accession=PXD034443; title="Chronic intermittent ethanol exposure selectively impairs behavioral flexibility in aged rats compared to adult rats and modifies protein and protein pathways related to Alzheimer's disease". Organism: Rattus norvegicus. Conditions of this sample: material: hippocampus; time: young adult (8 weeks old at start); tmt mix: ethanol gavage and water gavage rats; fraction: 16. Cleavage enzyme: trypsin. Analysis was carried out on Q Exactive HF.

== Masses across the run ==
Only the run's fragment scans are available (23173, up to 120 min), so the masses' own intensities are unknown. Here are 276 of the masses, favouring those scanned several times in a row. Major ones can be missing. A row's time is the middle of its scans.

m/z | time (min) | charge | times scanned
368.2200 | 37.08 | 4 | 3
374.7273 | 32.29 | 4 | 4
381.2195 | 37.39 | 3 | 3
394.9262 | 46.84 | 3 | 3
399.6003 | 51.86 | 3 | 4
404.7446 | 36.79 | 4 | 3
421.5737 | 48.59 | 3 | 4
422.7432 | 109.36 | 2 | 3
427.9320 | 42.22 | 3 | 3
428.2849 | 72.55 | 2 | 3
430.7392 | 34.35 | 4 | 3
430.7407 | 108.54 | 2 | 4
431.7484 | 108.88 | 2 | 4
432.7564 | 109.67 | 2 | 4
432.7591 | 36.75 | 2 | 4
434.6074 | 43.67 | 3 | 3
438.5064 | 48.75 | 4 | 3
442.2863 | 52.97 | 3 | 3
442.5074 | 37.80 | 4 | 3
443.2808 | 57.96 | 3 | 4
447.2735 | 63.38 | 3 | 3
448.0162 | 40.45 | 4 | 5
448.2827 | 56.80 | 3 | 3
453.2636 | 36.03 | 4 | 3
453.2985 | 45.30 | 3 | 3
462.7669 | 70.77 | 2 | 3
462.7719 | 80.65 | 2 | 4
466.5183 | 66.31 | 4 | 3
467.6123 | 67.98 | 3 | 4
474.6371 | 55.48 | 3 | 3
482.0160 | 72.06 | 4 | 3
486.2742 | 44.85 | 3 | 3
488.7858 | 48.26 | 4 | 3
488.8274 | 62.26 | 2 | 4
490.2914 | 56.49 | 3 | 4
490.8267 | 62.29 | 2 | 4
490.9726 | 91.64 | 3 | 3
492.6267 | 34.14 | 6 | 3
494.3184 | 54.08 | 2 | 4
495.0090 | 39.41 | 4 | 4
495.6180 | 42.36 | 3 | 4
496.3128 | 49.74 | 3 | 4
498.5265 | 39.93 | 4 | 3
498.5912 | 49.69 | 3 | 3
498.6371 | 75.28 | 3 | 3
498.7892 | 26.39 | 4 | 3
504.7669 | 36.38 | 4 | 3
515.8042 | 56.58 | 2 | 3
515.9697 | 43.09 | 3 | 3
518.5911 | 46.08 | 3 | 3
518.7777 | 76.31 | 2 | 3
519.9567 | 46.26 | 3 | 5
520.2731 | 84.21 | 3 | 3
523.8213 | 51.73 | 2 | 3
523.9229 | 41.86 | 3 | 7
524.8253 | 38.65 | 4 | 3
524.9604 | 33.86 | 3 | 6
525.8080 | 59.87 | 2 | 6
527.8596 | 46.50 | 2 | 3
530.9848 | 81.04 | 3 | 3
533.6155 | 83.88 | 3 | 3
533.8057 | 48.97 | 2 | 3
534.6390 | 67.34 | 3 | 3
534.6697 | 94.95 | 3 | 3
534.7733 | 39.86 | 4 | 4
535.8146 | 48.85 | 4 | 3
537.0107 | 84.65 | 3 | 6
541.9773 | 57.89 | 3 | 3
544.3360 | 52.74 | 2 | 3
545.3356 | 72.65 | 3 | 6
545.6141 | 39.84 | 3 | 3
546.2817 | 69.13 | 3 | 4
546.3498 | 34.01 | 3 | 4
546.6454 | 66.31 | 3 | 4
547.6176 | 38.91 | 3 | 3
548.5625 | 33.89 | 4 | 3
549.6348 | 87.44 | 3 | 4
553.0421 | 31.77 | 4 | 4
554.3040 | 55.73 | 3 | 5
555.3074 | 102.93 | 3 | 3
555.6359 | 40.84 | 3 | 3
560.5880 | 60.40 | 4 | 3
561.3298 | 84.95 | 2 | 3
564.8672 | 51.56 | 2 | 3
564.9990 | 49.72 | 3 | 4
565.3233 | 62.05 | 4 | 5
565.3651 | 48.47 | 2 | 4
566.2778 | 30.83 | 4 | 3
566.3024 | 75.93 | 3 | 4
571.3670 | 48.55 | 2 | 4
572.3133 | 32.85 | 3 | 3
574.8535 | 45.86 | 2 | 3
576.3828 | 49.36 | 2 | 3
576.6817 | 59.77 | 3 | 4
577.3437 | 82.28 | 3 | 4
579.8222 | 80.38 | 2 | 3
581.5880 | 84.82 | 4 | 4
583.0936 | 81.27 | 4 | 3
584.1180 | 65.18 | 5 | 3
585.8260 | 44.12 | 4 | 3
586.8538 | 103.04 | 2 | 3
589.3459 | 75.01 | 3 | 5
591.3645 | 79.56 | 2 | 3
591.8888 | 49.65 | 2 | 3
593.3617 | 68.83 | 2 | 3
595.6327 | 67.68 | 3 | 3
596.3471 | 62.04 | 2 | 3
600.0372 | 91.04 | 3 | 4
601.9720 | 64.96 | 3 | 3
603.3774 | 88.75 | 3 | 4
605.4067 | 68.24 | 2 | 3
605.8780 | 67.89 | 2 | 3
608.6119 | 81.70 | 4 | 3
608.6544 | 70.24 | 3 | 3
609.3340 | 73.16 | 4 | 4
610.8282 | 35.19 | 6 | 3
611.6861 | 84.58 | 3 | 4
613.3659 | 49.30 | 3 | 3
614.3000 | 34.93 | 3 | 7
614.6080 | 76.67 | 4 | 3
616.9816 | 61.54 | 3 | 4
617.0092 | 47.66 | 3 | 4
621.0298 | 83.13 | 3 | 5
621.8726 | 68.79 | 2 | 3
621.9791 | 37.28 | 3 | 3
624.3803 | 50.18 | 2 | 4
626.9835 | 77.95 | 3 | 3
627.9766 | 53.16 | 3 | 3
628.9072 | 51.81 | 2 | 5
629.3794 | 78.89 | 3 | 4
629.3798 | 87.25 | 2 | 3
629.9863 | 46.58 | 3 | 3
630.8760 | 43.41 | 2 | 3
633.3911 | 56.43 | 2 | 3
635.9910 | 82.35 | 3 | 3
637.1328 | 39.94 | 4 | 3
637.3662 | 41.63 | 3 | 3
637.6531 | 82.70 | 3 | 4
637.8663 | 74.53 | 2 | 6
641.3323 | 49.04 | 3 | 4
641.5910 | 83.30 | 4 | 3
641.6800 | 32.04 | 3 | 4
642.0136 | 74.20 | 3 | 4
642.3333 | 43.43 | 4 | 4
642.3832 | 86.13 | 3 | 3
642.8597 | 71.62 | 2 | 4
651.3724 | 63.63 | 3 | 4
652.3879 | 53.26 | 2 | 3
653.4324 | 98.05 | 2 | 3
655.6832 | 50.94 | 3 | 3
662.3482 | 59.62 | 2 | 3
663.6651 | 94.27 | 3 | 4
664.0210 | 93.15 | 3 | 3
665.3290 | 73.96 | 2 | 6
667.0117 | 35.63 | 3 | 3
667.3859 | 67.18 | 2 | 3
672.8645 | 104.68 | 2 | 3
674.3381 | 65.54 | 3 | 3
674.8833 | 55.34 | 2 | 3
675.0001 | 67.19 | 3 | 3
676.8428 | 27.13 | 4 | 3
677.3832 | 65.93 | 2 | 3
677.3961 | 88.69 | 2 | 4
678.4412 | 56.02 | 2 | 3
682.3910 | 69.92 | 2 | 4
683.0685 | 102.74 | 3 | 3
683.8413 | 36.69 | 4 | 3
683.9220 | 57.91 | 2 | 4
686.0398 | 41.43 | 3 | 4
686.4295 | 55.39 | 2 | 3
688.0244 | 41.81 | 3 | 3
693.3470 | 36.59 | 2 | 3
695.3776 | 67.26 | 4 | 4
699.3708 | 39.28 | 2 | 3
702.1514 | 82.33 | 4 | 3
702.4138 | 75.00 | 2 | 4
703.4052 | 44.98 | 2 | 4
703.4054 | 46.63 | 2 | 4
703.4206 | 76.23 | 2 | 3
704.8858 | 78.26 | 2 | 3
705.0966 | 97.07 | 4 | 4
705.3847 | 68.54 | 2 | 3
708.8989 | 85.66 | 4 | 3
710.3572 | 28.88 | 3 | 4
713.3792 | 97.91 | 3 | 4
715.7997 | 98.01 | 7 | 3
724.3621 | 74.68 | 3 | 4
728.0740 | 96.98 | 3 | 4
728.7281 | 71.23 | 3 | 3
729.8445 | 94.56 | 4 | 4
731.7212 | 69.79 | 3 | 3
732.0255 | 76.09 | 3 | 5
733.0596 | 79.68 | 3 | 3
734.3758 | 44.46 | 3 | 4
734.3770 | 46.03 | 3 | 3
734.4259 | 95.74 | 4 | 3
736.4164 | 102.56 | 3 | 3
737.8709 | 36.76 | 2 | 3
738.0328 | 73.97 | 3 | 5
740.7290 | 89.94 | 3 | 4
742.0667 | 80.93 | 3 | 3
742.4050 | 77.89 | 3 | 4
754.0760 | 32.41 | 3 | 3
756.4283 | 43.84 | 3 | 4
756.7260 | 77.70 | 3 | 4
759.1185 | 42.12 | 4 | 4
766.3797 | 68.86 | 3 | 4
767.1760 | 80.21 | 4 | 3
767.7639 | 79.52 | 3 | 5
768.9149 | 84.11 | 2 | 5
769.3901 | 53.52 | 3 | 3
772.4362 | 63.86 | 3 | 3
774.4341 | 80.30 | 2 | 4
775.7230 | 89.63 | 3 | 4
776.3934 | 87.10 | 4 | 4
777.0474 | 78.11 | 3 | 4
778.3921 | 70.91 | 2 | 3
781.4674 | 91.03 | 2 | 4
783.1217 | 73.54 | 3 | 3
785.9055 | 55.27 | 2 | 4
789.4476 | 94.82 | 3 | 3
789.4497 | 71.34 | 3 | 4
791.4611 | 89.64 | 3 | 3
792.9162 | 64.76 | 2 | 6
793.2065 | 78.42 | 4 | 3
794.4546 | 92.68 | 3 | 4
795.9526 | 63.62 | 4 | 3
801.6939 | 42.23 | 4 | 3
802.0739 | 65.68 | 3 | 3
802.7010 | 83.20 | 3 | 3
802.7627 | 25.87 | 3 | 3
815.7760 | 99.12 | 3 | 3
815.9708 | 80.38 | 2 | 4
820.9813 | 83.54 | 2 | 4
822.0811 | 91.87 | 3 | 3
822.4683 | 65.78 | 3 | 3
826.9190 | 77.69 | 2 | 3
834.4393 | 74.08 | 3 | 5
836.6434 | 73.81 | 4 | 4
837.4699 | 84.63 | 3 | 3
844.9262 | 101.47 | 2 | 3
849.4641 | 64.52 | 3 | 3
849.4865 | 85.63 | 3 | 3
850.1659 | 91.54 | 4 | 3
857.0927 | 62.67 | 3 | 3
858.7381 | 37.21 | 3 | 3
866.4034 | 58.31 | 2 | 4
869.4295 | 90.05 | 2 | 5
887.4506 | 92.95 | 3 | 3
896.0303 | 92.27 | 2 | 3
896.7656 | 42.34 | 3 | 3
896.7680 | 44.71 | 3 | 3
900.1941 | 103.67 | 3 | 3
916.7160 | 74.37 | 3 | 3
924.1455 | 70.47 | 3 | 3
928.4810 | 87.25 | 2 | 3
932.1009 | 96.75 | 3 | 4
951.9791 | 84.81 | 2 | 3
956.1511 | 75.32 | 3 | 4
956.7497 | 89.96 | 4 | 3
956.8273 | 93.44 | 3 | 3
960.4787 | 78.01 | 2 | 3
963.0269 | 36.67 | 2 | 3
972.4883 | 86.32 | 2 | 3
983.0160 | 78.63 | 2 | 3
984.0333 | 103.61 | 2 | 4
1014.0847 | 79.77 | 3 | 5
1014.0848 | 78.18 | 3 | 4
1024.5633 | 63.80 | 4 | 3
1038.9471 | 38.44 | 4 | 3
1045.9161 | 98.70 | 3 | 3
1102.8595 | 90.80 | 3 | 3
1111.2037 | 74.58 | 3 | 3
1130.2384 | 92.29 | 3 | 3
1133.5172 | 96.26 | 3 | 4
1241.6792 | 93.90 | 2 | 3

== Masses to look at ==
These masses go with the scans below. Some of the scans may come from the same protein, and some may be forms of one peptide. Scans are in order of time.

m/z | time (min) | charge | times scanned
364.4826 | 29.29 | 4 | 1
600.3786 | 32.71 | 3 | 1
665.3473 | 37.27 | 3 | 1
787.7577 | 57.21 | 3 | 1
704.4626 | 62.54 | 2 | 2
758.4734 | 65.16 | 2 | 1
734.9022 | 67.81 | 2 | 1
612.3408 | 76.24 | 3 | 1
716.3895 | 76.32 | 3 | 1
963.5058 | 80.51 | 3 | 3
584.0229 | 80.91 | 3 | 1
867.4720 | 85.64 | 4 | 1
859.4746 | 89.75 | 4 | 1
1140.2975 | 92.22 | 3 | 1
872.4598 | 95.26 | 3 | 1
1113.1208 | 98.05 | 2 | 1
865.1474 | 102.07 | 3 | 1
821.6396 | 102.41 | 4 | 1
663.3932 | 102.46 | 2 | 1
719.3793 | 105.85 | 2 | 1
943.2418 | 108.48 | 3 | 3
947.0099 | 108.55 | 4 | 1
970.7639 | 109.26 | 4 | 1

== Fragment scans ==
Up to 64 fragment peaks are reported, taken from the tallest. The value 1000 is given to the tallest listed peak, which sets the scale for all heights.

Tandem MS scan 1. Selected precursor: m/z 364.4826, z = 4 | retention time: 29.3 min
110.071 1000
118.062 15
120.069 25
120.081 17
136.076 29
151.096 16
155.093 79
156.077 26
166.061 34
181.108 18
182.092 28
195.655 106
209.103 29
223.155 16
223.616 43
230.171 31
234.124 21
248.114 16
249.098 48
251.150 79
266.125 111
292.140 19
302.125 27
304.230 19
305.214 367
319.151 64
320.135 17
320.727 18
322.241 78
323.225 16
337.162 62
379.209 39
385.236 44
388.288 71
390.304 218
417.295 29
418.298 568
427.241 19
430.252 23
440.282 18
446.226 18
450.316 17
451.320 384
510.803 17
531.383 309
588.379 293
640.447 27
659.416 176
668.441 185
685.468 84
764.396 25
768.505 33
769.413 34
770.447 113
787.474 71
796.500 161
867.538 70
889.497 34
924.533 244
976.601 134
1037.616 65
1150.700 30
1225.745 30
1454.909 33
Best candidate: (+304.21)-ILHQAHK(+304.21)
Estimated confidence: 0.99
From: Similar to chromosome 2 open reading frame 76 (C13h2orf76, A0ABK0LPJ9)
Peaks accounted for:
| m/z | ion |
|---|---|
| 110.07 | imm. H |
| 181.11 | int. AH-CO |
| 209.10 | int. AH |
| 223.16 | int. LH-CO |
| 251.15 | int. LH |
| 266.13 | int. HQ |
| 305.21 | tag ion |
| 337.16 | int. HQA |
| 379.21 | int. LHQ |
| 390.30 | a(1) |
| 418.30 | b(1) |
| 451.32 | y(1) |
| 510.80 | y(6)-NH3^2 |
| 531.38 | b(2) |
| 588.38 | y(2) |
| 640.45 | a(3) |
| 659.42 | y(3) |
| 668.44 | b(3) |
| 768.51 | a(4) |
| 770.45 | y(4)-NH3 |
| 787.47 | y(4) |
| 796.50 | b(4) |
| 867.54 | b(5) |
| 924.53 | y(5) |
| 1037.62 | y(6) |
| 1454.91 | p |

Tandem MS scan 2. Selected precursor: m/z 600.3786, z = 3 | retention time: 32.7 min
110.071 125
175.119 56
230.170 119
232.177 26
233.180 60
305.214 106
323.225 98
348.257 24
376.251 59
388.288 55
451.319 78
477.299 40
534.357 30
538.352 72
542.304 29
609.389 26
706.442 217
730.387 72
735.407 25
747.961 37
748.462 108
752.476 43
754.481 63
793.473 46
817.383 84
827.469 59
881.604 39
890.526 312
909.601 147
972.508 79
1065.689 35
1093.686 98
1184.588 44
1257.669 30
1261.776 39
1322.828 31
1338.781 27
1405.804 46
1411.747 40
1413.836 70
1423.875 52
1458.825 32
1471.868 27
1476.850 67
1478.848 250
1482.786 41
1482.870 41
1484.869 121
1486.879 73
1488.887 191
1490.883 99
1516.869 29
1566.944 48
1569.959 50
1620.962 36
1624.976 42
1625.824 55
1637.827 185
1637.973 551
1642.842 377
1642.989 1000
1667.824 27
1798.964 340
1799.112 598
Best candidate: (+304.21)-ATK(+304.21)PSPASK(+304.21)
Estimated confidence: 0.99
From: Sideroflexin-5 (Sfxn5, Q8CFD0)
Peaks accounted for:
| m/z | ion |
|---|---|
| 305.21 | tag ion |
| 348.26 | a(1) |
| 376.25 | b(1) |
| 451.32 | y(1) |
| 477.30 | b(2) |
| 538.35 | y(2) |
| 609.39 | y(3) |
| 706.44 | y(4) |
| 793.47 | y(5) |
| 881.60 | a(3) |
| 890.53 | y(6) |
| 909.60 | b(3) |
| 1065.69 | a(5) |
| 1093.69 | b(5) |
| 1261.78 | b(7) |
| 1322.83 | y(7) |
| 1423.88 | y(8) |
| 1799.11 | p |

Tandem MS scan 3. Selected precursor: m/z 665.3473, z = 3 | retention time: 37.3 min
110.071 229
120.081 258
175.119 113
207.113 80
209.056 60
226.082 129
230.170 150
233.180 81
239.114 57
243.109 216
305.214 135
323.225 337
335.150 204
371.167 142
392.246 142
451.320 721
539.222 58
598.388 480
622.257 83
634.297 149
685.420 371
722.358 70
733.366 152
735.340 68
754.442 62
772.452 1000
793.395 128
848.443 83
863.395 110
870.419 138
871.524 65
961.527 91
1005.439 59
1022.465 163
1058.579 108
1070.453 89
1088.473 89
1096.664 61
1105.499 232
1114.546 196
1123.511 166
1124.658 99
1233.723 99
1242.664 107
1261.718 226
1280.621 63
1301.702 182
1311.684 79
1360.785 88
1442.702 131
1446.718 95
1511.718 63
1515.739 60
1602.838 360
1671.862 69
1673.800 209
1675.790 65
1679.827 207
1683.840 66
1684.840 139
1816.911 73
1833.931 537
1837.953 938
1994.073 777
Best candidate: no confident match

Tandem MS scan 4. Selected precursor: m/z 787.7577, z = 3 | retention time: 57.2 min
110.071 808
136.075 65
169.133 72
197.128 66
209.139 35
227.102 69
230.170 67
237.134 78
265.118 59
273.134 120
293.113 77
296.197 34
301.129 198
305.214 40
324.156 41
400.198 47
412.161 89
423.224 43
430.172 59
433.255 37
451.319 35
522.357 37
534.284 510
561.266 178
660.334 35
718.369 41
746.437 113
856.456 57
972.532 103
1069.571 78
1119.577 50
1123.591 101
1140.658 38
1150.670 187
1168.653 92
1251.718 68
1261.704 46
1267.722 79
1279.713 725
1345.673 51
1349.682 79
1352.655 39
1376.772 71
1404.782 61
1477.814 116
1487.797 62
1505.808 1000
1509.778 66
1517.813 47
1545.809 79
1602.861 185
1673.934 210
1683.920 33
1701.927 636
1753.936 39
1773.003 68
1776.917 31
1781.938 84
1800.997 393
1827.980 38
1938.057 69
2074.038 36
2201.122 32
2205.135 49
Best candidate: (+304.21)-GGDPSK(+304.21)EPEPVVHYEI
Estimated confidence: 0.99
From: NADH dehydrogenase [ubiquinone] 1 beta subcomplex subunit 8, mitochondrial (Ndufb8, B2RYS8)
Peaks accounted for:
| m/z | ion |
|---|---|
| 110.07 | imm. H |
| 136.08 | imm. Y |
| 169.13 | int. PV-CO |
| 197.13 | int. PV |
| 209.14 | int. VH-CO |
| 227.10 | int. EP |
| 237.13 | int. VH |
| 265.12 | int. YE-CO |
| 273.13 | int. HY-CO |
| 293.11 | int. YE |
| 296.20 | int. PVV |
| 301.13 | int. HY |
| 305.21 | tag ion |
| 324.16 | int. PEP |
| 400.20 | int. VHY |
| 412.16 | int. HYE-H2O |
| 423.22 | int. PEPV |
| 430.17 | int. HYE |
| 433.26 | int. PVVH |
| 534.28 | b(3) |
| 561.27 | y(4) |
| 660.33 | y(5) |
| 718.37 | b(5) |
| 746.44 | int. PSK(+304.21)E |
| 856.46 | y(7) |
| 972.53 | int. PSK(+304.21)EPE |
| 1150.67 | b(6) |
| 1251.72 | a(7) |
| 1261.70 | b(7)-H2O |
| 1279.71 | b(7) |
| 1376.77 | b(8) |
| 1477.81 | a(9) |
| 1487.80 | b(9)-H2O |
| 1505.81 | b(9) |
| 1602.86 | b(10) |
| 1673.93 | a(11) |
| 1683.92 | b(11)-H2O |
| 1701.93 | b(11) |
| 1773.00 | a(12) |
| 1801.00 | b(12) |
| 1827.98 | y(13) |
| 1938.06 | b(13) |

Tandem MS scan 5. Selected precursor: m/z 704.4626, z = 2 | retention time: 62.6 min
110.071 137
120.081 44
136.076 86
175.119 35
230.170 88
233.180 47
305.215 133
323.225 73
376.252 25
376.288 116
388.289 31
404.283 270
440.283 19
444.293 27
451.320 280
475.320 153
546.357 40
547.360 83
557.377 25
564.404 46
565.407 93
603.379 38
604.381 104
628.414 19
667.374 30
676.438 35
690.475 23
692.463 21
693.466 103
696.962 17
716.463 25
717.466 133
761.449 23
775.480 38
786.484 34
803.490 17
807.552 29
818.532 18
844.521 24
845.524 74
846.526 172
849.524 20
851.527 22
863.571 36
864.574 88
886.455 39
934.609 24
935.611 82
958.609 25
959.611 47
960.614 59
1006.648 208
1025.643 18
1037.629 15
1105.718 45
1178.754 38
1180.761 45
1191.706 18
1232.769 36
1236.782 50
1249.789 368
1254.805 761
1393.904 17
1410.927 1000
Best candidate: (+304.21)-VAAGLQIK(+304.21)
Estimated confidence: 0.99
From: a variant or close relative of Importin subunit beta-1 (Kpnb1, P52296)
Peaks accounted for:
| m/z | ion |
|---|---|
| 305.22 | tag ion |
| 376.29 | a(1) |
| 404.28 | b(1) |
| 451.32 | y(1) |
| 475.32 | b(2) |
| 546.36 | b(3) |
| 564.40 | y(2) |
| 603.38 | b(4) |
| 692.46 | y(3) |
| 716.46 | b(5) |
| 844.52 | b(6) |

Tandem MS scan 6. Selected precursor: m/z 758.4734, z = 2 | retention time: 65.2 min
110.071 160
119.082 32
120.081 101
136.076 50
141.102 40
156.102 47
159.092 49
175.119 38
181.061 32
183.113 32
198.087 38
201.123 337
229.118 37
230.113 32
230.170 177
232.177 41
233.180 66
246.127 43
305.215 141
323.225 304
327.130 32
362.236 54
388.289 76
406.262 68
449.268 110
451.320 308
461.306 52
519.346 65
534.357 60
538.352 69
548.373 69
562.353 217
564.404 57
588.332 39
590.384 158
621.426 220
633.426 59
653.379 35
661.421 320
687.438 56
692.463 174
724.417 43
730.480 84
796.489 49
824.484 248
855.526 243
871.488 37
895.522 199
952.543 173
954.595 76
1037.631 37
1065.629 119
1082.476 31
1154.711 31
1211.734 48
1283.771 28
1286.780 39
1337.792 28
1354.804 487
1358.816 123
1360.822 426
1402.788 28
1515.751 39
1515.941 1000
Best candidate: (+304.21)-GSLVYAGIK(+304.21)
Estimated confidence: 0.99
From: Meiosis regulator for oocyte development (Mios, D3Z9C0)
Peaks accounted for:
| m/z | ion |
|---|---|
| 136.08 | imm. Y |
| 305.22 | tag ion |
| 362.24 | b(1) |
| 449.27 | b(2) |
| 451.32 | y(1) |
| 534.36 | a(3) |
| 562.35 | b(3) |
| 564.40 | y(2) |
| 621.43 | y(3) |
| 633.43 | a(4) |
| 661.42 | b(4) |
| 692.46 | y(4) |
| 796.49 | a(5) |
| 824.48 | b(5) |
| 855.53 | y(5) |
| 895.52 | b(6) |
| 952.54 | b(7) |
| 954.60 | y(6) |
| 1037.63 | a(8) |
| 1065.63 | b(8) |
| 1154.71 | y(8) |
| 1515.94 | p |

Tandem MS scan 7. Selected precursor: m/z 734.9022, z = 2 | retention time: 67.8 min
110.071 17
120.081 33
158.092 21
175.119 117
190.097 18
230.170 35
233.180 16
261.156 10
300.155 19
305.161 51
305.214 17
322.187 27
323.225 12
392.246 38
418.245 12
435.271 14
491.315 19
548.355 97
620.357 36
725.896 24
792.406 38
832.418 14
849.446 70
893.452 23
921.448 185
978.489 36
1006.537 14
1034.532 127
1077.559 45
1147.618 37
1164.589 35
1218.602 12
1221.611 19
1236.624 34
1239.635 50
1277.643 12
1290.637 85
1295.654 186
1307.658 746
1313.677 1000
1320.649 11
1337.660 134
Best candidate: (+304.21)-SVEDGELIFR
Estimated confidence: 0.99
From: Phytanoyl-CoA hydroxylase-interacting protein (Phyhip, Q568Z9)
Peaks accounted for:
| m/z | ion |
|---|---|
| 120.08 | imm. F |
| 158.09 | y(1)-NH3 |
| 175.12 | y(1) |
| 300.16 | int. GEL |
| 305.16 | y(2)-NH3 |
| 305.21 | tag ion |
| 322.19 | y(2) |
| 392.25 | b(1) |
| 418.25 | y(3)-NH3 |
| 435.27 | y(3) |
| 491.32 | b(2) |
| 548.36 | y(4) |
| 620.36 | b(3) |
| 725.90 | p-H2O^2 |
| 792.41 | b(5) |
| 832.42 | y(7)-NH3 |
| 849.45 | y(7) |
| 893.45 | a(6) |
| 921.45 | b(6) |
| 978.49 | y(8) |
| 1006.54 | a(7) |
| 1034.53 | b(7) |
| 1077.56 | y(9) |
| 1147.62 | b(8) |

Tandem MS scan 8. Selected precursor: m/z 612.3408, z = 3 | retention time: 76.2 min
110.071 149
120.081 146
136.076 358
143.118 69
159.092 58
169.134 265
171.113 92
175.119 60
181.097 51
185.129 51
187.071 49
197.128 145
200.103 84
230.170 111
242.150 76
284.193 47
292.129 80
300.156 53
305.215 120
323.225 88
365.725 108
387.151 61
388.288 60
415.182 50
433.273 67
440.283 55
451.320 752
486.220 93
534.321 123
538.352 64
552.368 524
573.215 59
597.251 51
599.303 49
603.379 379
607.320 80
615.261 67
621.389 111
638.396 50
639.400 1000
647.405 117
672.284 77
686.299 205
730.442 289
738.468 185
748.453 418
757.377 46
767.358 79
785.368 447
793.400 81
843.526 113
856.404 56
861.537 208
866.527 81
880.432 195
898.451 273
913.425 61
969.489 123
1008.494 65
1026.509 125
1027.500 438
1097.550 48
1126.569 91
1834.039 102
Best candidate: LGEDAEAVLAGAVSTK(+304.21)
Estimated confidence: 0.99
From: Mitochondrial coenzyme A transporter SLC25A42 (Slc25a42, P0C546)
Peaks accounted for:
| m/z | ion |
|---|---|
| 143.12 | a(2) |
| 171.11 | b(2) |
| 185.13 | int. LA |
| 187.07 | int. GE |
| 200.10 | int. AGA |
| 242.15 | int. LAG |
| 300.16 | b(3) |
| 305.22 | tag ion |
| 387.15 | int. DAEA |
| 415.18 | b(4) |
| 451.32 | y(1) |
| 486.22 | b(5) |
| 552.37 | y(2) |
| 597.25 | b(6)-H2O |
| 615.26 | b(6) |
| 621.39 | y(3)-H2O |
| 639.40 | y(3) |
| 686.30 | b(7) |
| 738.47 | y(4) |
| 757.38 | a(8) |
| 767.36 | b(8)-H2O |
| 785.37 | b(8) |
| 866.53 | y(6) |
| 898.45 | b(9) |
| 969.49 | b(10) |
| 1008.49 | b(11)-H2O |
| 1026.51 | b(11) |
| 1097.55 | b(12) |

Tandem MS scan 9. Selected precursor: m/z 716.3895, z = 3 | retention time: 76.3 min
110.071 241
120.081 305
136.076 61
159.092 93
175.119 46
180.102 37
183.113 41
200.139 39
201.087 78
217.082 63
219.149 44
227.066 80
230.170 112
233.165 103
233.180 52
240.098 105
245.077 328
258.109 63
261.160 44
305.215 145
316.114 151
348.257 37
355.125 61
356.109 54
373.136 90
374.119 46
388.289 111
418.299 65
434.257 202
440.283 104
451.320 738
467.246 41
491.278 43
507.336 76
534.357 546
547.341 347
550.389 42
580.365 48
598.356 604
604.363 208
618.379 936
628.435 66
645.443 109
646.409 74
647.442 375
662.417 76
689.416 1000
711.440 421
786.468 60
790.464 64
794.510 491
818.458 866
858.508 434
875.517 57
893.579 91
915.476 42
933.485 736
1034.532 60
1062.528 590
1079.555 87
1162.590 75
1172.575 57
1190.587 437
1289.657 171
Best candidate: (+304.21)-ELAAEDEQVFLM(+15.99)K(+304.21)
Estimated confidence: 0.99
From: Cytoplasmic dynein 1 light intermediate chain 2 (Dync1li2, Q62698)
Peaks accounted for:
| m/z | ion |
|---|---|
| 120.08 | imm. F |
| 201.09 | int. AE |
| 217.08 | int. ED-CO |
| 227.07 | int. ED-H2O |
| 233.17 | int. FL-CO |
| 240.10 | int. EQ-H2O |
| 245.08 | int. ED |
| 258.11 | int. EQ |
| 261.16 | int. FL |
| 305.22 | tag ion |
| 316.11 | int. AED |
| 355.13 | int. DEQ-H2O |
| 356.11 | int. EDE-H2O |
| 373.14 | int. DEQ |
| 374.12 | int. EDE |
| 434.26 | b(1) |
| 451.32 | y(1) |
| 534.36 | y(2)-CH4SO |
| 547.34 | b(2) |
| 598.36 | y(2) |
| 618.38 | b(3) |
| 647.44 | y(3)-CH4SO |
| 689.42 | b(4) |
| 711.44 | y(3) |
| 790.46 | a(5) |
| 794.51 | y(4)-CH4SO |
| 818.46 | b(5) |
| 858.51 | y(4) |
| 893.58 | y(5)-CH4SO |
| 915.48 | b(6)-H2O |
| 933.49 | b(6) |
| 1034.53 | a(7) |
| 1062.53 | b(7) |
| 1162.59 | a(8) |
| 1172.58 | b(8)-H2O |
| 1190.59 | b(8) |
| 1289.66 | b(9) |

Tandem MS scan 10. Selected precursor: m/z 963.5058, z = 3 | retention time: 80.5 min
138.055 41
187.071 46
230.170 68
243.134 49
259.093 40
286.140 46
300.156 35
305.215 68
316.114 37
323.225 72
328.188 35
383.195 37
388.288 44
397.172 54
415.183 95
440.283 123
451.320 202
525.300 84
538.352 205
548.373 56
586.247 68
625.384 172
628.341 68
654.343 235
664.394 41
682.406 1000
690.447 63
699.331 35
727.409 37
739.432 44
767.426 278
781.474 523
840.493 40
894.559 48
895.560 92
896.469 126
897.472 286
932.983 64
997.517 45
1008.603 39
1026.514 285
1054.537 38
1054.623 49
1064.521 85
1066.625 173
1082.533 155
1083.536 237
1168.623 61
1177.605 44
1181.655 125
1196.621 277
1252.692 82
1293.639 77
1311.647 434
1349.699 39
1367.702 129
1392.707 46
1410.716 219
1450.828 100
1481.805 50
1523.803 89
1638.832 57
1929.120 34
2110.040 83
Best candidate: (+304.21)-YGELEEGIDVLDADGNLVGSSK(+304.21)
Estimated confidence: 0.99
From: Sideroflexin-5 (Sfxn5, Q8CFD0)
Peaks accounted for:
| m/z | ion |
|---|---|
| 187.07 | int. GE |
| 243.13 | int. EL |
| 259.09 | int. EE |
| 286.14 | int. GID |
| 300.16 | int. GEL |
| 305.22 | tag ion |
| 316.11 | int. EEG |
| 328.19 | int. IDV |
| 415.18 | int. EGID |
| 440.28 | a(1) |
| 451.32 | y(1) |
| 525.30 | b(2) |
| 538.35 | y(2) |
| 625.38 | y(3) |
| 654.34 | b(3) |
| 664.39 | y(4)-H2O |
| 682.41 | y(4) |
| 739.43 | a(4) |
| 767.43 | b(4) |
| 781.47 | y(5) |
| 894.56 | y(6) |
| 896.47 | b(5) |
| 1008.60 | y(7) |
| 1054.54 | a(7) |
| 1064.52 | b(7)-H2O |
| 1082.53 | b(7) |
| 1177.61 | b(8)-H2O |
| 1349.70 | y(11)-NH3 |

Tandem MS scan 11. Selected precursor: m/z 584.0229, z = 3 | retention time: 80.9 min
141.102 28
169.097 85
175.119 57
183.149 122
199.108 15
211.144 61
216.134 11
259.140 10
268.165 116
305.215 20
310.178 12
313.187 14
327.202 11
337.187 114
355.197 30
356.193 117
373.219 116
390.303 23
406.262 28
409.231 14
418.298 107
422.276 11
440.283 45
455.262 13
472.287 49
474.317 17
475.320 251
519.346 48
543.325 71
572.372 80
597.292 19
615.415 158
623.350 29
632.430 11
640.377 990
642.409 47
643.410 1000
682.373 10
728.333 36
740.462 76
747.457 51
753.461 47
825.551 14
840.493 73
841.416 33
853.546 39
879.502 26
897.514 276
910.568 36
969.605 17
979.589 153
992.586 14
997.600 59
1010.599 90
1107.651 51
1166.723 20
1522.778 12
Best candidate: (+304.21)-LGPAPLGSLPAVPTR
Estimated confidence: 0.99
From: N-acylglucosamine 2-epimerase (Renbp, P51607)
Peaks accounted for:
| m/z | ion |
|---|---|
| 141.10 | int. PA-CO |
| 169.10 | int. PA |
| 175.12 | y(1) |
| 183.15 | int. PL-CO |
| 199.11 | int. PT |
| 211.14 | int. PL |
| 259.14 | y(2)-NH3 |
| 268.17 | int. PLG |
| 305.22 | tag ion |
| 355.20 | int. PLGS |
| 356.19 | y(3)-NH3 |
| 373.22 | y(3) |
| 390.30 | a(1) |
| 418.30 | b(1) |
| 455.26 | y(4)-NH3 |
| 472.29 | y(4) |
| 475.32 | b(2) |
| 543.33 | y(5) |
| 572.37 | b(3) |
| 615.42 | a(4) |
| 623.35 | y(6)-NH3 |
| 640.38 | y(6) |
| 643.41 | b(4) |
| 740.46 | b(5) |
| 753.46 | y(7) |
| 825.55 | a(6) |
| 840.49 | y(8) |
| 853.55 | b(6) |
| 879.50 | y(9)-H2O |
| 897.51 | y(9) |
| 910.57 | b(7) |
| 969.61 | a(8) |
| 979.59 | b(8)-H2O |
| 992.59 | y(10)-H2O |
| 997.60 | b(8) |
| 1010.60 | y(10) |
| 1107.65 | y(11) |

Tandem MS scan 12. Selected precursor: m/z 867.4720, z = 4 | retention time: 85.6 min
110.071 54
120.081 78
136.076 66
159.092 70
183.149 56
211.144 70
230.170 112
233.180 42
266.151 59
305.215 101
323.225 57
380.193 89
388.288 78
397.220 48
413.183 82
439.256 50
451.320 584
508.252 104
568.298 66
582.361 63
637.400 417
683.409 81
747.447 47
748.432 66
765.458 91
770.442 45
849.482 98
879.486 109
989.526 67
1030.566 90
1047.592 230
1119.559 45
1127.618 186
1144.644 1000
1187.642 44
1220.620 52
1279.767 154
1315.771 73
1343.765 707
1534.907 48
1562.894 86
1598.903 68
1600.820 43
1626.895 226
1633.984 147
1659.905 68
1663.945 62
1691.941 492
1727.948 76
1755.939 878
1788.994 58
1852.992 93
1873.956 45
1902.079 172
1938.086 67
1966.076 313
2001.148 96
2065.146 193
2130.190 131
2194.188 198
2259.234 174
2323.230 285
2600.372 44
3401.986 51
Best candidate: (+304.21)-M(+15.99)LQW(+31.99)K(+304.21)PWEPLVEEPPANQWK(+304.21)
Estimated confidence: 0.80
From: NADH dehydrogenase [ubiquinone] 1 alpha subcomplex subunit 5 (Ndufa5, Q63362), if the peptide is right
Peaks accounted for:
| m/z | ion |
|---|---|
| 159.09 | imm. W |
| 183.15 | int. PL-CO |
| 211.14 | int. PL |
| 266.15 | int. PPA |
| 305.22 | tag ion |
| 380.19 | int. PPAN |
| 413.18 | int. PWE |
| 439.26 | int. EPLV |
| 451.32 | y(1) |
| 508.25 | int. PPANQ |
| 568.30 | int. PLVEE |
| 637.40 | y(2) |
| 747.45 | y(3)-H2O |
| 748.43 | y(3)-NH3 |
| 765.46 | y(3) |
| 1030.57 | y(6)-NH3 |
| 1047.59 | y(6) |
| 1127.62 | y(7)-NH3 |
| 1144.64 | y(7) |
| 1279.77 | b(5)-CH4SO |
| 1315.77 | a(5) |
| 1343.77 | b(5) |
| 1562.89 | b(7)-CH4SO |
| 1598.90 | a(7) |
| 1626.90 | b(7) |
| 1691.94 | b(8)-CH4SO |
| 1727.95 | a(8) |
| 1755.94 | b(8) |
| 1788.99 | b(9)-CH4SO |
| 1852.99 | b(9) |
| 1902.08 | b(10)-CH4SO |
| 1938.09 | a(10) |
| 1966.08 | b(10) |
| 2001.15 | b(11)-CH4SO |
| 2065.15 | b(11) |
| 2130.19 | b(12)-CH4SO |
| 2194.19 | b(12) |
| 2259.23 | b(13)-CH4SO |
| 2323.23 | b(13) |

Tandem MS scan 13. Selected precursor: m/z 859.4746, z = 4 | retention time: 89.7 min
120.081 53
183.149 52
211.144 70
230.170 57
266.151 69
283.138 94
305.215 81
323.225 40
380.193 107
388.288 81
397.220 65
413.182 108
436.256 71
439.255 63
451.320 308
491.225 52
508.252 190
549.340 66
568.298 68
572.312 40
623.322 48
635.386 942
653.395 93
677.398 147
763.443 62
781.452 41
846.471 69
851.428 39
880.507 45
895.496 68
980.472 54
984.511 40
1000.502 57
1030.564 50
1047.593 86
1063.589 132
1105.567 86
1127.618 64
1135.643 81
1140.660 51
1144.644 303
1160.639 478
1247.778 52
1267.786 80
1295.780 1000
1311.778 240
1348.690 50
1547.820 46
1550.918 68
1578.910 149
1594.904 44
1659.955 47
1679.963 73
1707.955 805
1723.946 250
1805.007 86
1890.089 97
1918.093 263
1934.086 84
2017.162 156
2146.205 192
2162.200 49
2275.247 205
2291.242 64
Best candidate: (+304.21)-MLQWK(+304.21)PWEPLVEEPPANQW(+15.99)K(+304.21)
Estimated confidence: 0.99
From: NADH dehydrogenase [ubiquinone] 1 alpha subcomplex subunit 5 (Ndufa5, Q63362)
Peaks accounted for:
| m/z | ion |
|---|---|
| 183.15 | int. PL-CO |
| 211.14 | int. PL |
| 266.15 | int. PPA |
| 283.14 | int. PAN |
| 305.22 | tag ion |
| 380.19 | int. PPAN |
| 413.18 | int. PWE |
| 436.26 | b(1) |
| 439.26 | int. EPLV |
| 451.32 | y(1) |
| 508.25 | int. PPANQ |
| 549.34 | b(2) |
| 568.30 | int. PLVEE |
| 572.31 | y(7)-NH3^2 |
| 623.32 | int. PWEPL |
| 635.39 | y(2)-H2O |
| 653.40 | y(2) |
| 677.40 | b(3) |
| 763.44 | y(3)-H2O |
| 781.45 | y(3) |
| 895.50 | y(4) |
| 1063.59 | y(6) |
| 1160.64 | y(7) |
| 1267.79 | a(5) |
| 1295.78 | b(5) |
| 1550.92 | a(7) |
| 1578.91 | b(7) |
| 1679.96 | a(8) |
| 1707.96 | b(8) |
| 1805.01 | b(9) |
| 1890.09 | a(10) |
| 1918.09 | b(10) |
| 2017.16 | b(11) |
| 2146.21 | b(12) |
| 2275.25 | b(13) |

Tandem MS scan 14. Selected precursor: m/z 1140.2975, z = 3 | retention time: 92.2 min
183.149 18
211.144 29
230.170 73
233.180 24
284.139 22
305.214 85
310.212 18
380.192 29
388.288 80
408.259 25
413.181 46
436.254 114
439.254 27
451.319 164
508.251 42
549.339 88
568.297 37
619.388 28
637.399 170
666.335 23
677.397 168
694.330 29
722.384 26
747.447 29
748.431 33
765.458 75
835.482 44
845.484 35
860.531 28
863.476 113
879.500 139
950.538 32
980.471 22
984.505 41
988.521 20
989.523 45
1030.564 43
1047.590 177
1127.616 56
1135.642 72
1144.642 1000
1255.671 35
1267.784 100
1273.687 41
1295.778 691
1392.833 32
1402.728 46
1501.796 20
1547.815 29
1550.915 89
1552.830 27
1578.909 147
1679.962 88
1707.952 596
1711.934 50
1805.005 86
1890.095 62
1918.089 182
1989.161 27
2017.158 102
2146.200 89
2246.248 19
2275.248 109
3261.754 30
Against scan 13, the neutral mass is about 16.00 Da lighter. The peaks in common include scan 13's b(7), b(8), b(9), b(10), b(11), b(12), b(13) and y(1). Moved by the same mass: that scan's y(2) to 637.40, y(3) to 765.46, y(4) to 879.50, y(6) to 1047.59, y(7) to 1144.64.
Best candidate: (+304.21)-MLQWK(+304.21)PWEPLVEEPPANQWK(+304.21)
Estimated confidence: 0.99
From: NADH dehydrogenase [ubiquinone] 1 alpha subcomplex subunit 5 (Ndufa5, Q63362)
Peaks accounted for:
| m/z | ion |
|---|---|
| 183.15 | int. PL-CO |
| 211.14 | int. PL |
| 284.14 | int. PW |
| 305.21 | tag ion |
| 310.21 | int. PLV |
| 380.19 | int. PPAN |
| 408.26 | a(1) |
| 413.18 | int. PWE |
| 436.25 | b(1) |
| 439.25 | int. EPLV |
| 451.32 | y(1) |
| 508.25 | int. PPANQ |
| 549.34 | b(2) |
| 568.30 | int. PLVEE |
| 619.39 | y(2)-H2O |
| 637.40 | y(2) |
| 677.40 | b(3) |
| 694.33 | int. PPANQW |
| 722.38 | int. PWEPLV |
| 747.45 | y(3)-H2O |
| 748.43 | y(3)-NH3 |
| 765.46 | y(3) |
| 835.48 | a(4) |
| 845.48 | int. K(+304.21)PWE |
| 860.53 | int. LQWK(+304.21) |
| 863.48 | b(4) |
| 879.50 | y(4) |
| 950.54 | y(5) |
| 1030.56 | y(6)-NH3 |
| 1047.59 | y(6) |
| 1127.62 | y(7)-NH3 |
| 1144.64 | y(7) |
| 1255.67 | y(8)-H2O |
| 1267.78 | a(5) |
| 1273.69 | y(8) |
| 1295.78 | b(5) |
| 1392.83 | b(6) |
| 1402.73 | y(9) |
| 1501.80 | y(10) |
| 1550.92 | a(7) |
| 1578.91 | b(7) |
| 1679.96 | a(8) |
| 1707.95 | b(8) |
| 1711.93 | y(12) |
| 1805.01 | b(9) |
| 1890.10 | a(10) |
| 1918.09 | b(10) |
| 1989.16 | a(11) |
| 2017.16 | b(11) |
| 2146.20 | b(12) |
| 2275.25 | b(13) |

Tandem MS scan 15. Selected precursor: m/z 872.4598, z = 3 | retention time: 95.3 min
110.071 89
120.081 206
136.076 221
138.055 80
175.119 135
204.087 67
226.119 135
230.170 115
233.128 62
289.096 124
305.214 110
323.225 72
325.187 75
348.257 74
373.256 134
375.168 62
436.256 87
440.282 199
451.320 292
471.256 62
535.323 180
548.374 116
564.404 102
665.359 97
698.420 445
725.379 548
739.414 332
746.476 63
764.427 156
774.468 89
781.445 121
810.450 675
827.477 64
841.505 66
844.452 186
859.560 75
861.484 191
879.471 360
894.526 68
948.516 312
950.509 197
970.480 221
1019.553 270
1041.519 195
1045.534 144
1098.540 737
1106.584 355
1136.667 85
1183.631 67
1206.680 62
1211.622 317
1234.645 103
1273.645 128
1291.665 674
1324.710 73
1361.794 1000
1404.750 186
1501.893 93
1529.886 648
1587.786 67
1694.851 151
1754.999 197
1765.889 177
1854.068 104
Best candidate: (+304.21)-MVFGAC(+57.02)AGLIGQSASYPLDVVR
Estimated confidence: 0.99
From: Mitochondrial coenzyme A transporter SLC25A42 (Slc25a42, P0C546)
Peaks accounted for:
| m/z | ion |
|---|---|
| 120.08 | imm. F |
| 136.08 | imm. Y |
| 175.12 | y(1) |
| 289.10 | int. GAC(+57.02) |
| 305.21 | tag ion |
| 373.26 | y(3) |
| 436.26 | b(1) |
| 471.26 | y(4)-NH3 |
| 535.32 | b(2) |
| 698.42 | y(6) |
| 739.41 | b(4) |
| 810.45 | b(5) |
| 844.45 | y(7)-NH3 |
| 861.48 | y(7) |
| 948.52 | y(8) |
| 970.48 | b(6) |
| 1019.55 | y(9) |
| 1041.52 | b(7) |
| 1098.54 | b(8) |
| 1106.58 | y(10) |
| 1183.63 | a(9) |
| 1211.62 | b(9) |
| 1234.65 | y(11) |
| 1273.65 | y(12)-H2O |
| 1291.67 | y(12) |
| 1324.71 | b(10) |
| 1404.75 | y(13) |

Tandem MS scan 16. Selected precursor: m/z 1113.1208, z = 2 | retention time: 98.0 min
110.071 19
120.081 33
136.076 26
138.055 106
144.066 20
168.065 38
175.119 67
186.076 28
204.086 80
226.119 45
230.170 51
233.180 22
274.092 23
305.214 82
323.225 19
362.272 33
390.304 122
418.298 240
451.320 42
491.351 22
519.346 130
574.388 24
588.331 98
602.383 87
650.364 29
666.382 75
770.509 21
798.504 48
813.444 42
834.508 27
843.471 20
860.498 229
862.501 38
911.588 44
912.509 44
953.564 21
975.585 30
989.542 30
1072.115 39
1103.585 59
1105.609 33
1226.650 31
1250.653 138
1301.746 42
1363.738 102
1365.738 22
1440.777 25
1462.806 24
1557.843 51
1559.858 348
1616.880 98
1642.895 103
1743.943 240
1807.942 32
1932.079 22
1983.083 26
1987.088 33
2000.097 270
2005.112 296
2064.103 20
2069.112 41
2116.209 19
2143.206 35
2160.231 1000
Best candidate: (+304.21)-ITM(+15.99)PVIFNEPLSFLQR
Estimated confidence: 0.99
From: Oxysterol-binding protein-related protein 1 (Osbpl1a, Q8K4M9)
Peaks accounted for:
| m/z | ion |
|---|---|
| 120.08 | imm. F |
| 175.12 | y(1) |
| 305.21 | tag ion |
| 390.30 | a(1) |
| 418.30 | b(1) |
| 491.35 | a(2) |
| 519.35 | b(2) |
| 602.38 | b(3)-CH4SO |
| 650.36 | y(5) |
| 666.38 | b(3) |
| 798.50 | b(5)-CH4SO |
| 834.51 | a(5) |
| 843.47 | y(7)-NH3 |
| 860.50 | y(7) |
| 862.50 | b(5) |
| 911.59 | b(6)-CH4SO |
| 975.59 | b(6) |
| 989.54 | y(8) |
| 1103.59 | y(9) |
| 1250.65 | y(10) |
| 1301.75 | b(9)-CH4SO |
| 1363.74 | y(11) |
| 1365.74 | b(9) |
| 1462.81 | b(10) |
| 1559.86 | y(13) |
| 1642.90 | y(14)-CH4SO |
| 1743.94 | y(15)-CH4SO |
| 1807.94 | y(15) |

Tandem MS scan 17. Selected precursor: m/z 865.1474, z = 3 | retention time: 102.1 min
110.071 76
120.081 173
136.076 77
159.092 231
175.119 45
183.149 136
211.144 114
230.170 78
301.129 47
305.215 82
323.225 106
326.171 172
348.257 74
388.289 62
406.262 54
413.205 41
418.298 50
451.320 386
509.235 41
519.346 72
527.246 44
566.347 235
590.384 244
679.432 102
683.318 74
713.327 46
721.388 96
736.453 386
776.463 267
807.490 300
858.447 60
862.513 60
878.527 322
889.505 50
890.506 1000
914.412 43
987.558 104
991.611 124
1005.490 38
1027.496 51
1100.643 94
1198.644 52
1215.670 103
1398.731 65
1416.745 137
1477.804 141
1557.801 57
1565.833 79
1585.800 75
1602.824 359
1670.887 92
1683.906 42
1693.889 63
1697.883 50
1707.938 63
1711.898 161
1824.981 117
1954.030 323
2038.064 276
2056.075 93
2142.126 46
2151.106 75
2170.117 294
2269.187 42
Best candidate: (+304.21)-TLAWNPLDSNWLAAGLDK(+304.21)
Estimated confidence: 0.99
From: Meiosis regulator for oocyte development (Mios, D3Z9C0)
Peaks accounted for:
| m/z | ion |
|---|---|
| 159.09 | imm. W |
| 183.15 | int. PL-CO |
| 211.14 | int. PL |
| 301.13 | int. WN |
| 305.22 | tag ion |
| 326.17 | int. PLD |
| 406.26 | b(1) |
| 413.21 | int. PLDS |
| 451.32 | y(1) |
| 519.35 | b(2) |
| 527.25 | int. PLDSN |
| 566.35 | y(2) |
| 590.38 | b(3) |
| 679.43 | y(3) |
| 713.33 | int. PLDSNW |
| 736.45 | y(4) |
| 776.46 | b(4) |
| 807.49 | y(5) |
| 862.51 | a(5) |
| 878.53 | y(6) |
| 890.51 | b(5) |
| 987.56 | b(6) |
| 991.61 | y(7) |
| 1100.64 | b(7) |
| 1198.64 | b(8)-NH3 |
| 1215.67 | b(8) |
| 1398.73 | b(10)-H2O |
| 1416.75 | b(10) |
| 1585.80 | b(11)-NH3 |
| 1602.82 | b(11) |
| 1697.88 | b(12)-H2O |

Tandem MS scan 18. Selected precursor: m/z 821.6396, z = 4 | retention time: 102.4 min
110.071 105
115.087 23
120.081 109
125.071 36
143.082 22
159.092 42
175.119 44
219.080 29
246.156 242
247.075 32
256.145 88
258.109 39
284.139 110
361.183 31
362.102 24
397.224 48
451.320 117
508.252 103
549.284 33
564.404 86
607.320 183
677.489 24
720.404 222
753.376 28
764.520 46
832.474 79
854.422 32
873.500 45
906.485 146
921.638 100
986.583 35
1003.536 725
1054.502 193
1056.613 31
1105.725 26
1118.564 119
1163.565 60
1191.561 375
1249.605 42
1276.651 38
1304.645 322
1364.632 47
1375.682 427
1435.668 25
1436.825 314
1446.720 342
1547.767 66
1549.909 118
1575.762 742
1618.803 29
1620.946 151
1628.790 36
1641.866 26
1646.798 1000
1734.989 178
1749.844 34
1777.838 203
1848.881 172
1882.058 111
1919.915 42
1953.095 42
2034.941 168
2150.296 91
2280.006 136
Best candidate: (+304.21)-EDGFTAEHLAAEAMAADMDPWLVFDAR
Estimated confidence: 0.99
From: UPF0696 protein C11orf68 homolog (Bles03, Q566Q8)
Peaks accounted for:
| m/z | ion |
|---|---|
| 110.07 | imm. H |
| 115.09 | int. AA-CO |
| 120.08 | imm. F |
| 143.08 | int. AA |
| 159.09 | imm. W |
| 175.12 | y(1) |
| 219.08 | int. DM-CO |
| 246.16 | y(2) |
| 247.08 | int. DM |
| 256.15 | int. PW-CO |
| 258.11 | int. AAD |
| 284.14 | int. PW |
| 361.18 | y(3) |
| 362.10 | int. DMD |
| 397.22 | int. PWL |
| 508.25 | y(4) |
| 549.28 | b(2) |
| 607.32 | y(5) |
| 720.40 | y(6) |
| 753.38 | b(4) |
| 854.42 | b(5) |
| 906.49 | y(7) |
| 1003.54 | y(8) |
| 1054.50 | b(7) |
| 1118.56 | y(9) |
| 1163.57 | a(8) |
| 1191.56 | b(8) |
| 1249.61 | y(10) |
| 1276.65 | a(9) |
| 1304.65 | b(9) |
| 1364.63 | y(11) |
| 1375.68 | b(10) |
| 1435.67 | y(12) |
| 1446.72 | b(11) |
| 1547.77 | a(12) |
| 1575.76 | b(12) |
| 1618.80 | a(13) |
| 1628.79 | b(13)-H2O |
| 1646.80 | b(13) |
| 1749.84 | a(14) |
| 1777.84 | b(14) |
| 1848.88 | b(15) |
| 1919.92 | b(16) |
| 2034.94 | b(17) |

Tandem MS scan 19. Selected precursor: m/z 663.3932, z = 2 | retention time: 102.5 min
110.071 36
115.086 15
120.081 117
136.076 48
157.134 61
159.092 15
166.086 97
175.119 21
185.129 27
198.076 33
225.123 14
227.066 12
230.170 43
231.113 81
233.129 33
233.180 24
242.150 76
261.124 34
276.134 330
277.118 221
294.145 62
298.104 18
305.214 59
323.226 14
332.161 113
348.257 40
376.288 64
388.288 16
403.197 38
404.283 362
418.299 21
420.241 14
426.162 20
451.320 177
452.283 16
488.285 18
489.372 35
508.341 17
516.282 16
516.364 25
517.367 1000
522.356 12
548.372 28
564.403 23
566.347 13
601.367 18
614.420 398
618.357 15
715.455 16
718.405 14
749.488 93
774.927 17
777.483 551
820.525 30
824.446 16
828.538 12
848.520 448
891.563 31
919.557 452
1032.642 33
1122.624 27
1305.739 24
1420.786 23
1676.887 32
Best candidate: (+304.21)-VIPYAAIQF
Estimated confidence: 0.99
From: Mitochondrial coenzyme A transporter SLC25A42 (Slc25a42, P0C546)
Peaks accounted for:
| m/z | ion |
|---|---|
| 120.08 | imm. F |
| 136.08 | imm. Y |
| 157.13 | int. AI-CO |
| 166.09 | y(1) |
| 185.13 | int. AI |
| 233.13 | int. PY-CO |
| 242.15 | int. IQ |
| 261.12 | int. PY |
| 276.13 | y(2)-H2O |
| 277.12 | y(2)-NH3 |
| 294.15 | y(2) |
| 305.21 | tag ion |
| 332.16 | int. PYA |
| 376.29 | a(1) |
| 403.20 | int. PYAA |
| 404.28 | b(1) |
| 489.37 | a(2) |
| 516.28 | int. PYAAI |
| 517.37 | b(2) |
| 614.42 | b(3) |
| 749.49 | a(4) |
| 777.48 | b(4) |
| 820.53 | a(5) |
| 848.52 | b(5) |
| 891.56 | a(6) |
| 919.56 | b(6) |
| 1032.64 | b(7) |

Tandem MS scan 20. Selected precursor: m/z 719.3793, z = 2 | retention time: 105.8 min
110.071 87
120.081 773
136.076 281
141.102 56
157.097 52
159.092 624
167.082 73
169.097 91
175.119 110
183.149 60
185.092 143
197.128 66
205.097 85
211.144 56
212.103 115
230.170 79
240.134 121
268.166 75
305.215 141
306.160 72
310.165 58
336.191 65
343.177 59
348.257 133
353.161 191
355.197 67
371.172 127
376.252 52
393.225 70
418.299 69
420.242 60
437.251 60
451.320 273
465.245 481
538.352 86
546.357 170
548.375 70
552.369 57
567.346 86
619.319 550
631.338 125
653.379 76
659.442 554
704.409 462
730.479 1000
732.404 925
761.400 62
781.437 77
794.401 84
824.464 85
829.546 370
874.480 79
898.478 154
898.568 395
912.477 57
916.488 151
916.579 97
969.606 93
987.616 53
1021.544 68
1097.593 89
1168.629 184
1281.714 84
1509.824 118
Best candidate: (+304.21)-C(+57.02)PGIPSWFGL
Estimated confidence: 0.98
From: Large ribosomal subunit protein uL23m (Mrpl23, Q63750)
Peaks accounted for:
| m/z | ion |
|---|---|
| 120.08 | imm. F |
| 159.09 | imm. W |
| 268.17 | int. PGI |
| 305.22 | tag ion |
| 336.19 | y(3) |
| 353.16 | int. PSW-H2O |
| 355.20 | int. GIPS |
| 371.17 | int. PSW |
| 437.25 | a(1) |
| 465.25 | b(1) |
| 619.32 | b(3) |
| 704.41 | a(4) |
| 732.40 | b(4) |
| 898.48 | b(6)-H2O |
| 916.49 | b(6) |

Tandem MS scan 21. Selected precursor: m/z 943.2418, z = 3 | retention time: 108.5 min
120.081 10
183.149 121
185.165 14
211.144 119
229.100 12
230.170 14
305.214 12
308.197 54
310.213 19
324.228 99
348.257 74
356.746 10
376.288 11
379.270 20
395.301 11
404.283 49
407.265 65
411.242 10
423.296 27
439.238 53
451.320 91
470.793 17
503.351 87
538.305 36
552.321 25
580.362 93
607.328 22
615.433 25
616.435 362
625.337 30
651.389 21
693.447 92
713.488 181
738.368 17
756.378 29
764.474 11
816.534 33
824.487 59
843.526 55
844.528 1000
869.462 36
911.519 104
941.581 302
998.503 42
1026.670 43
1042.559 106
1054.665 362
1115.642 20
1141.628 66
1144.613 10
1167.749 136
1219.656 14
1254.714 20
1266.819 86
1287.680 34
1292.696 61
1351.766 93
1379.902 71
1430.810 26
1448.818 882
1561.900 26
Best candidate: (+304.21)-VVLPMPILVLPPIVMSMLEK(+304.21)
Estimated confidence: 0.99
From: Sideroflexin-5 (Sfxn5, Q8CFD0)
Peaks accounted for:
| m/z | ion |
|---|---|
| 183.15 | int. LP-CO |
| 211.14 | int. LP |
| 229.10 | int. PM |
| 305.21 | tag ion |
| 308.20 | int. LPP |
| 310.21 | int. VLP |
| 324.23 | int. PIL |
| 376.29 | a(1) |
| 404.28 | b(1) |
| 407.27 | int. VLPP |
| 423.30 | int. PILV |
| 439.24 | int. LPMP |
| 451.32 | y(1) |
| 503.35 | b(2) |
| 538.31 | int. PPIVM |
| 552.32 | int. PMPIL |
| 580.36 | y(2) |
| 616.44 | b(3) |
| 625.34 | int. PPIVMS |
| 651.39 | int. PMPILV |
| 693.45 | y(3) |
| 713.49 | b(4) |
| 816.53 | a(5) |
| 824.49 | y(4) |
| 844.53 | b(5) |
| 911.52 | y(5) |
| 941.58 | b(6) |
| 1026.67 | a(7) |
| 1042.56 | y(6) |
| 1054.67 | b(7) |
| 1141.63 | y(7) |
| 1167.75 | b(8) |
| 1254.71 | y(8) |
| 1266.82 | b(9) |
| 1351.77 | y(9) |
| 1379.90 | b(10) |
| 1430.81 | y(10)-H2O |
| 1448.82 | y(10) |
| 1561.90 | y(11) |

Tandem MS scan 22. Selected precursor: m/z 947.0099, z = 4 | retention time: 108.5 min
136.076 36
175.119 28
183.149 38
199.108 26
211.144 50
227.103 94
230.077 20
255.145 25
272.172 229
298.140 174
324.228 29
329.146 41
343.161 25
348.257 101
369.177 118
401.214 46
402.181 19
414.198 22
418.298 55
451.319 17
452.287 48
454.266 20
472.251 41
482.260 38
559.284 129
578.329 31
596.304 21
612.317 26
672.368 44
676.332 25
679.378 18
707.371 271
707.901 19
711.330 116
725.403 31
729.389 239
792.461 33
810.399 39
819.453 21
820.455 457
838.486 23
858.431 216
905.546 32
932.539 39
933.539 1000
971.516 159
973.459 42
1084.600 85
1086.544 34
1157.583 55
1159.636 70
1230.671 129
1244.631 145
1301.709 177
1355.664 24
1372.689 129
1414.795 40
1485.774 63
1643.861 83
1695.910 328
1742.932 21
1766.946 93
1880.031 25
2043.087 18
Best candidate: (+304.21)-IC(+57.02)ELLPEAAINDVYLAPLLQC(+57.02)LIEGLSAEPR
Estimated confidence: 0.99
From: Importin subunit beta-1 (Kpnb1, P52296)
Peaks accounted for:
| m/z | ion |
|---|---|
| 136.08 | imm. Y |
| 175.12 | y(1) |
| 183.15 | int. LP-CO |
| 199.11 | int. PE-CO |
| 211.14 | int. LP |
| 227.10 | int. PE |
| 230.08 | int. ND |
| 255.15 | y(2)-NH3 |
| 272.17 | y(2) |
| 298.14 | int. PEA |
| 324.23 | int. LLP |
| 329.15 | int. NDV |
| 343.16 | int. IND |
| 369.18 | int. PEAA |
| 401.21 | y(3) |
| 402.18 | int. LQC(+57.02) |
| 414.20 | int. AIND |
| 418.30 | b(1) |
| 452.29 | int. PLLQ |
| 472.25 | y(4) |
| 482.26 | int. PEAAI |
| 559.28 | y(5) |
| 578.33 | b(2) |
| 596.30 | int. PEAAIN |
| 612.32 | int. PLLQC(+57.02) |
| 672.37 | y(6) |
| 679.38 | a(3) |
| 707.37 | b(3) |
| 725.40 | int. PLLQC(+57.02)L |
| 729.39 | y(7) |
| 792.46 | a(4) |
| 820.46 | b(4) |
| 858.43 | y(8) |
| 905.55 | a(5) |
| 933.54 | b(5) |
| 971.52 | y(9) |
| 1084.60 | y(10) |
| 1159.64 | b(7) |
| 1230.67 | b(8) |
| 1244.63 | y(11) |
| 1301.71 | b(9) |
| 1355.66 | y(12)-NH3 |
| 1372.69 | y(12) |
| 1414.80 | b(10) |
| 1485.77 | y(13) |
| 1643.86 | b(12) |
| 1695.91 | y(15) |
| 1742.93 | b(13) |
| 1766.95 | y(16) |
| 1880.03 | y(17) |
| 2043.09 | y(18) |

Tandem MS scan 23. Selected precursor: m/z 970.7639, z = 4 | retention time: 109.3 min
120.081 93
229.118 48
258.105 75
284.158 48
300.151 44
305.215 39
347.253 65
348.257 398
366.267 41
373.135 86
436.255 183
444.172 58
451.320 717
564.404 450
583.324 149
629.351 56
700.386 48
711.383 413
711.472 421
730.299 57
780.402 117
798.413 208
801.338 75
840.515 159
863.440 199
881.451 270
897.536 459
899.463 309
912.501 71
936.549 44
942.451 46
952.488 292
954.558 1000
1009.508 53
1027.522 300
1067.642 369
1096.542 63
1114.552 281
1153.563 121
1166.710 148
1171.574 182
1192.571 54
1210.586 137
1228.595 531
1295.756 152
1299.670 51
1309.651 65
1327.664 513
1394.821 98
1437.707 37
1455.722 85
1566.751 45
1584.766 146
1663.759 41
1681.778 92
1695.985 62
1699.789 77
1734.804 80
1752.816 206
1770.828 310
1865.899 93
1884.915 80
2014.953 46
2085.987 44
Best candidate: (+304.21)-MFQSTAGSGGVQEDALMAVSTLVEVLGGEFLK(+304.21)
Estimated confidence: 0.99
From: Importin subunit beta-1 (Kpnb1, P52296)
Peaks accounted for:
| m/z | ion |
|---|---|
| 120.08 | imm. F |
| 229.12 | int. VE |
| 305.22 | tag ion |
| 373.14 | int. QED |
| 436.26 | b(1) |
| 444.17 | int. QEDA |
| 451.32 | y(1) |
| 564.40 | y(2) |
| 583.32 | b(2) |
| 711.38 | b(3) |
| 711.47 | y(3) |
| 780.40 | b(4)-H2O |
| 798.41 | b(4) |
| 840.52 | y(4) |
| 881.45 | b(5)-H2O |
| 897.54 | y(5) |
| 899.46 | b(5) |
| 936.55 | y(6)-H2O |
| 952.49 | b(6)-H2O |
| 954.56 | y(6) |
| 1009.51 | b(7)-H2O |
| 1027.52 | b(7) |
| 1067.64 | y(7) |
| 1096.54 | b(8)-H2O |
| 1114.55 | b(8) |
| 1153.56 | b(9)-H2O |
| 1166.71 | y(8) |
| 1171.57 | b(9) |
| 1210.59 | b(10)-H2O |
| 1228.60 | b(10) |
| 1295.76 | y(9) |
| 1299.67 | a(11) |
| 1309.65 | b(11)-H2O |
| 1327.66 | b(11) |
| 1394.82 | y(10) |
| 1437.71 | b(12)-H2O |
| 1455.72 | b(12) |
| 1566.75 | b(13)-H2O |
| 1584.77 | b(13) |
| 1681.78 | b(14)-H2O |
| 1695.99 | y(13) |
| 1699.79 | b(14) |
| 1752.82 | b(15)-H2O |
| 1770.83 | b(15) |
| 1865.90 | b(16)-H2O |
| 2014.95 | b(17) |
| 2085.99 | b(18) |

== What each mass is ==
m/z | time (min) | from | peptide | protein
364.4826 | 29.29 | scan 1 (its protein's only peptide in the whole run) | (+304.21)-ILHQAHK(+304.21) | C13h2orf76 (rests on one peptide)
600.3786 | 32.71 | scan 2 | (+304.21)-ATK(+304.21)PSPASK(+304.21) | Sfxn5
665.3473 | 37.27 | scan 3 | unknown | -
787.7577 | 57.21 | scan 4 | (+304.21)-GGDPSK(+304.21)EPEPVVHYEI | Ndufb8
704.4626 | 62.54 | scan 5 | (+304.21)-VAAGLQIK(+304.21) | a variant or close relative of Kpnb1
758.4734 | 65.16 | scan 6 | (+304.21)-GSLVYAGIK(+304.21) | Mios
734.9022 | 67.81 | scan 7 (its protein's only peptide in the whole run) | (+304.21)-SVEDGELIFR | Phyhip (rests on one peptide)
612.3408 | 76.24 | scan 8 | LGEDAEAVLAGAVSTK(+304.21) | Slc25a42
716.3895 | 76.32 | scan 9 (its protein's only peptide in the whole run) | (+304.21)-ELAAEDEQVFLM(+15.99)K(+304.21) | Dync1li2 (rests on one peptide)
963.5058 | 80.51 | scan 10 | (+304.21)-YGELEEGIDVLDADGNLVGSSK(+304.21) | Sfxn5
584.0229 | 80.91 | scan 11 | (+304.21)-LGPAPLGSLPAVPTR | Renbp
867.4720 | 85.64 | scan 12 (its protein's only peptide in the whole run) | (+304.21)-M(+15.99)LQW(+31.99)K(+304.21)PWEPLVEEPPANQWK(+304.21) (uncertain) | Ndufa5, if the peptide is right (rests on one peptide)
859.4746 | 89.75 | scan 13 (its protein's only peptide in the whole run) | (+304.21)-MLQWK(+304.21)PWEPLVEEPPANQW(+15.99)K(+304.21) | Ndufa5 (rests on one peptide)
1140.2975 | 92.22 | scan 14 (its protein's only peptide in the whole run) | (+304.21)-MLQWK(+304.21)PWEPLVEEPPANQWK(+304.21) | Ndufa5 (rests on one peptide)
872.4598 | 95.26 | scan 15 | (+304.21)-MVFGAC(+57.02)AGLIGQSASYPLDVVR | Slc25a42
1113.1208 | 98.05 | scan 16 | (+304.21)-ITM(+15.99)PVIFNEPLSFLQR | Osbpl1a
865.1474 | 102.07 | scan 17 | (+304.21)-TLAWNPLDSNWLAAGLDK(+304.21) | Mios
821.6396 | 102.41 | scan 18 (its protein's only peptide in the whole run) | (+304.21)-EDGFTAEHLAAEAMAADMDPWLVFDAR | Bles03 (rests on one peptide)
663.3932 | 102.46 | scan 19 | (+304.21)-VIPYAAIQF | Slc25a42
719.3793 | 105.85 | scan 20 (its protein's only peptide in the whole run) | (+304.21)-C(+57.02)PGIPSWFGL | Mrpl23 (rests on one peptide)
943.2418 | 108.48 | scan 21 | (+304.21)-VVLPMPILVLPPIVMSMLEK(+304.21) | Sfxn5
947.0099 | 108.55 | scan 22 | (+304.21)-IC(+57.02)ELLPEAAINDVYLAPLLQC(+57.02)LIEGLSAEPR | Kpnb1
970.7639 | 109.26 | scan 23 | (+304.21)-MFQSTAGSGGVQEDALMAVSTLVEVLGGEFLK(+304.21) | Kpnb1

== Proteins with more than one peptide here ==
- Scans 2, 10 and 21: 3 peptides of Sideroflexin-5 (Sfxn5, Q8CFD0). These scans cover residues 156-164, 223-244 and 259-278 of its 342 residues.
- Scans 5, 22 and 23: 3 peptides of Importin subunit beta-1 (Kpnb1, P52296) or of its close relatives.
- Scans 6 and 17: 2 peptides of Meiosis regulator for oocyte development (Mios, D3Z9C0). These scans cover residues 118-135 and 450-458 of its 876 residues.
- Scans 8, 15 and 19: 3 peptides of Mitochondrial coenzyme A transporter SLC25A42 (Slc25a42, P0C546). These scans cover residues 12-27, 100-108 and 230-251 of its 318 residues.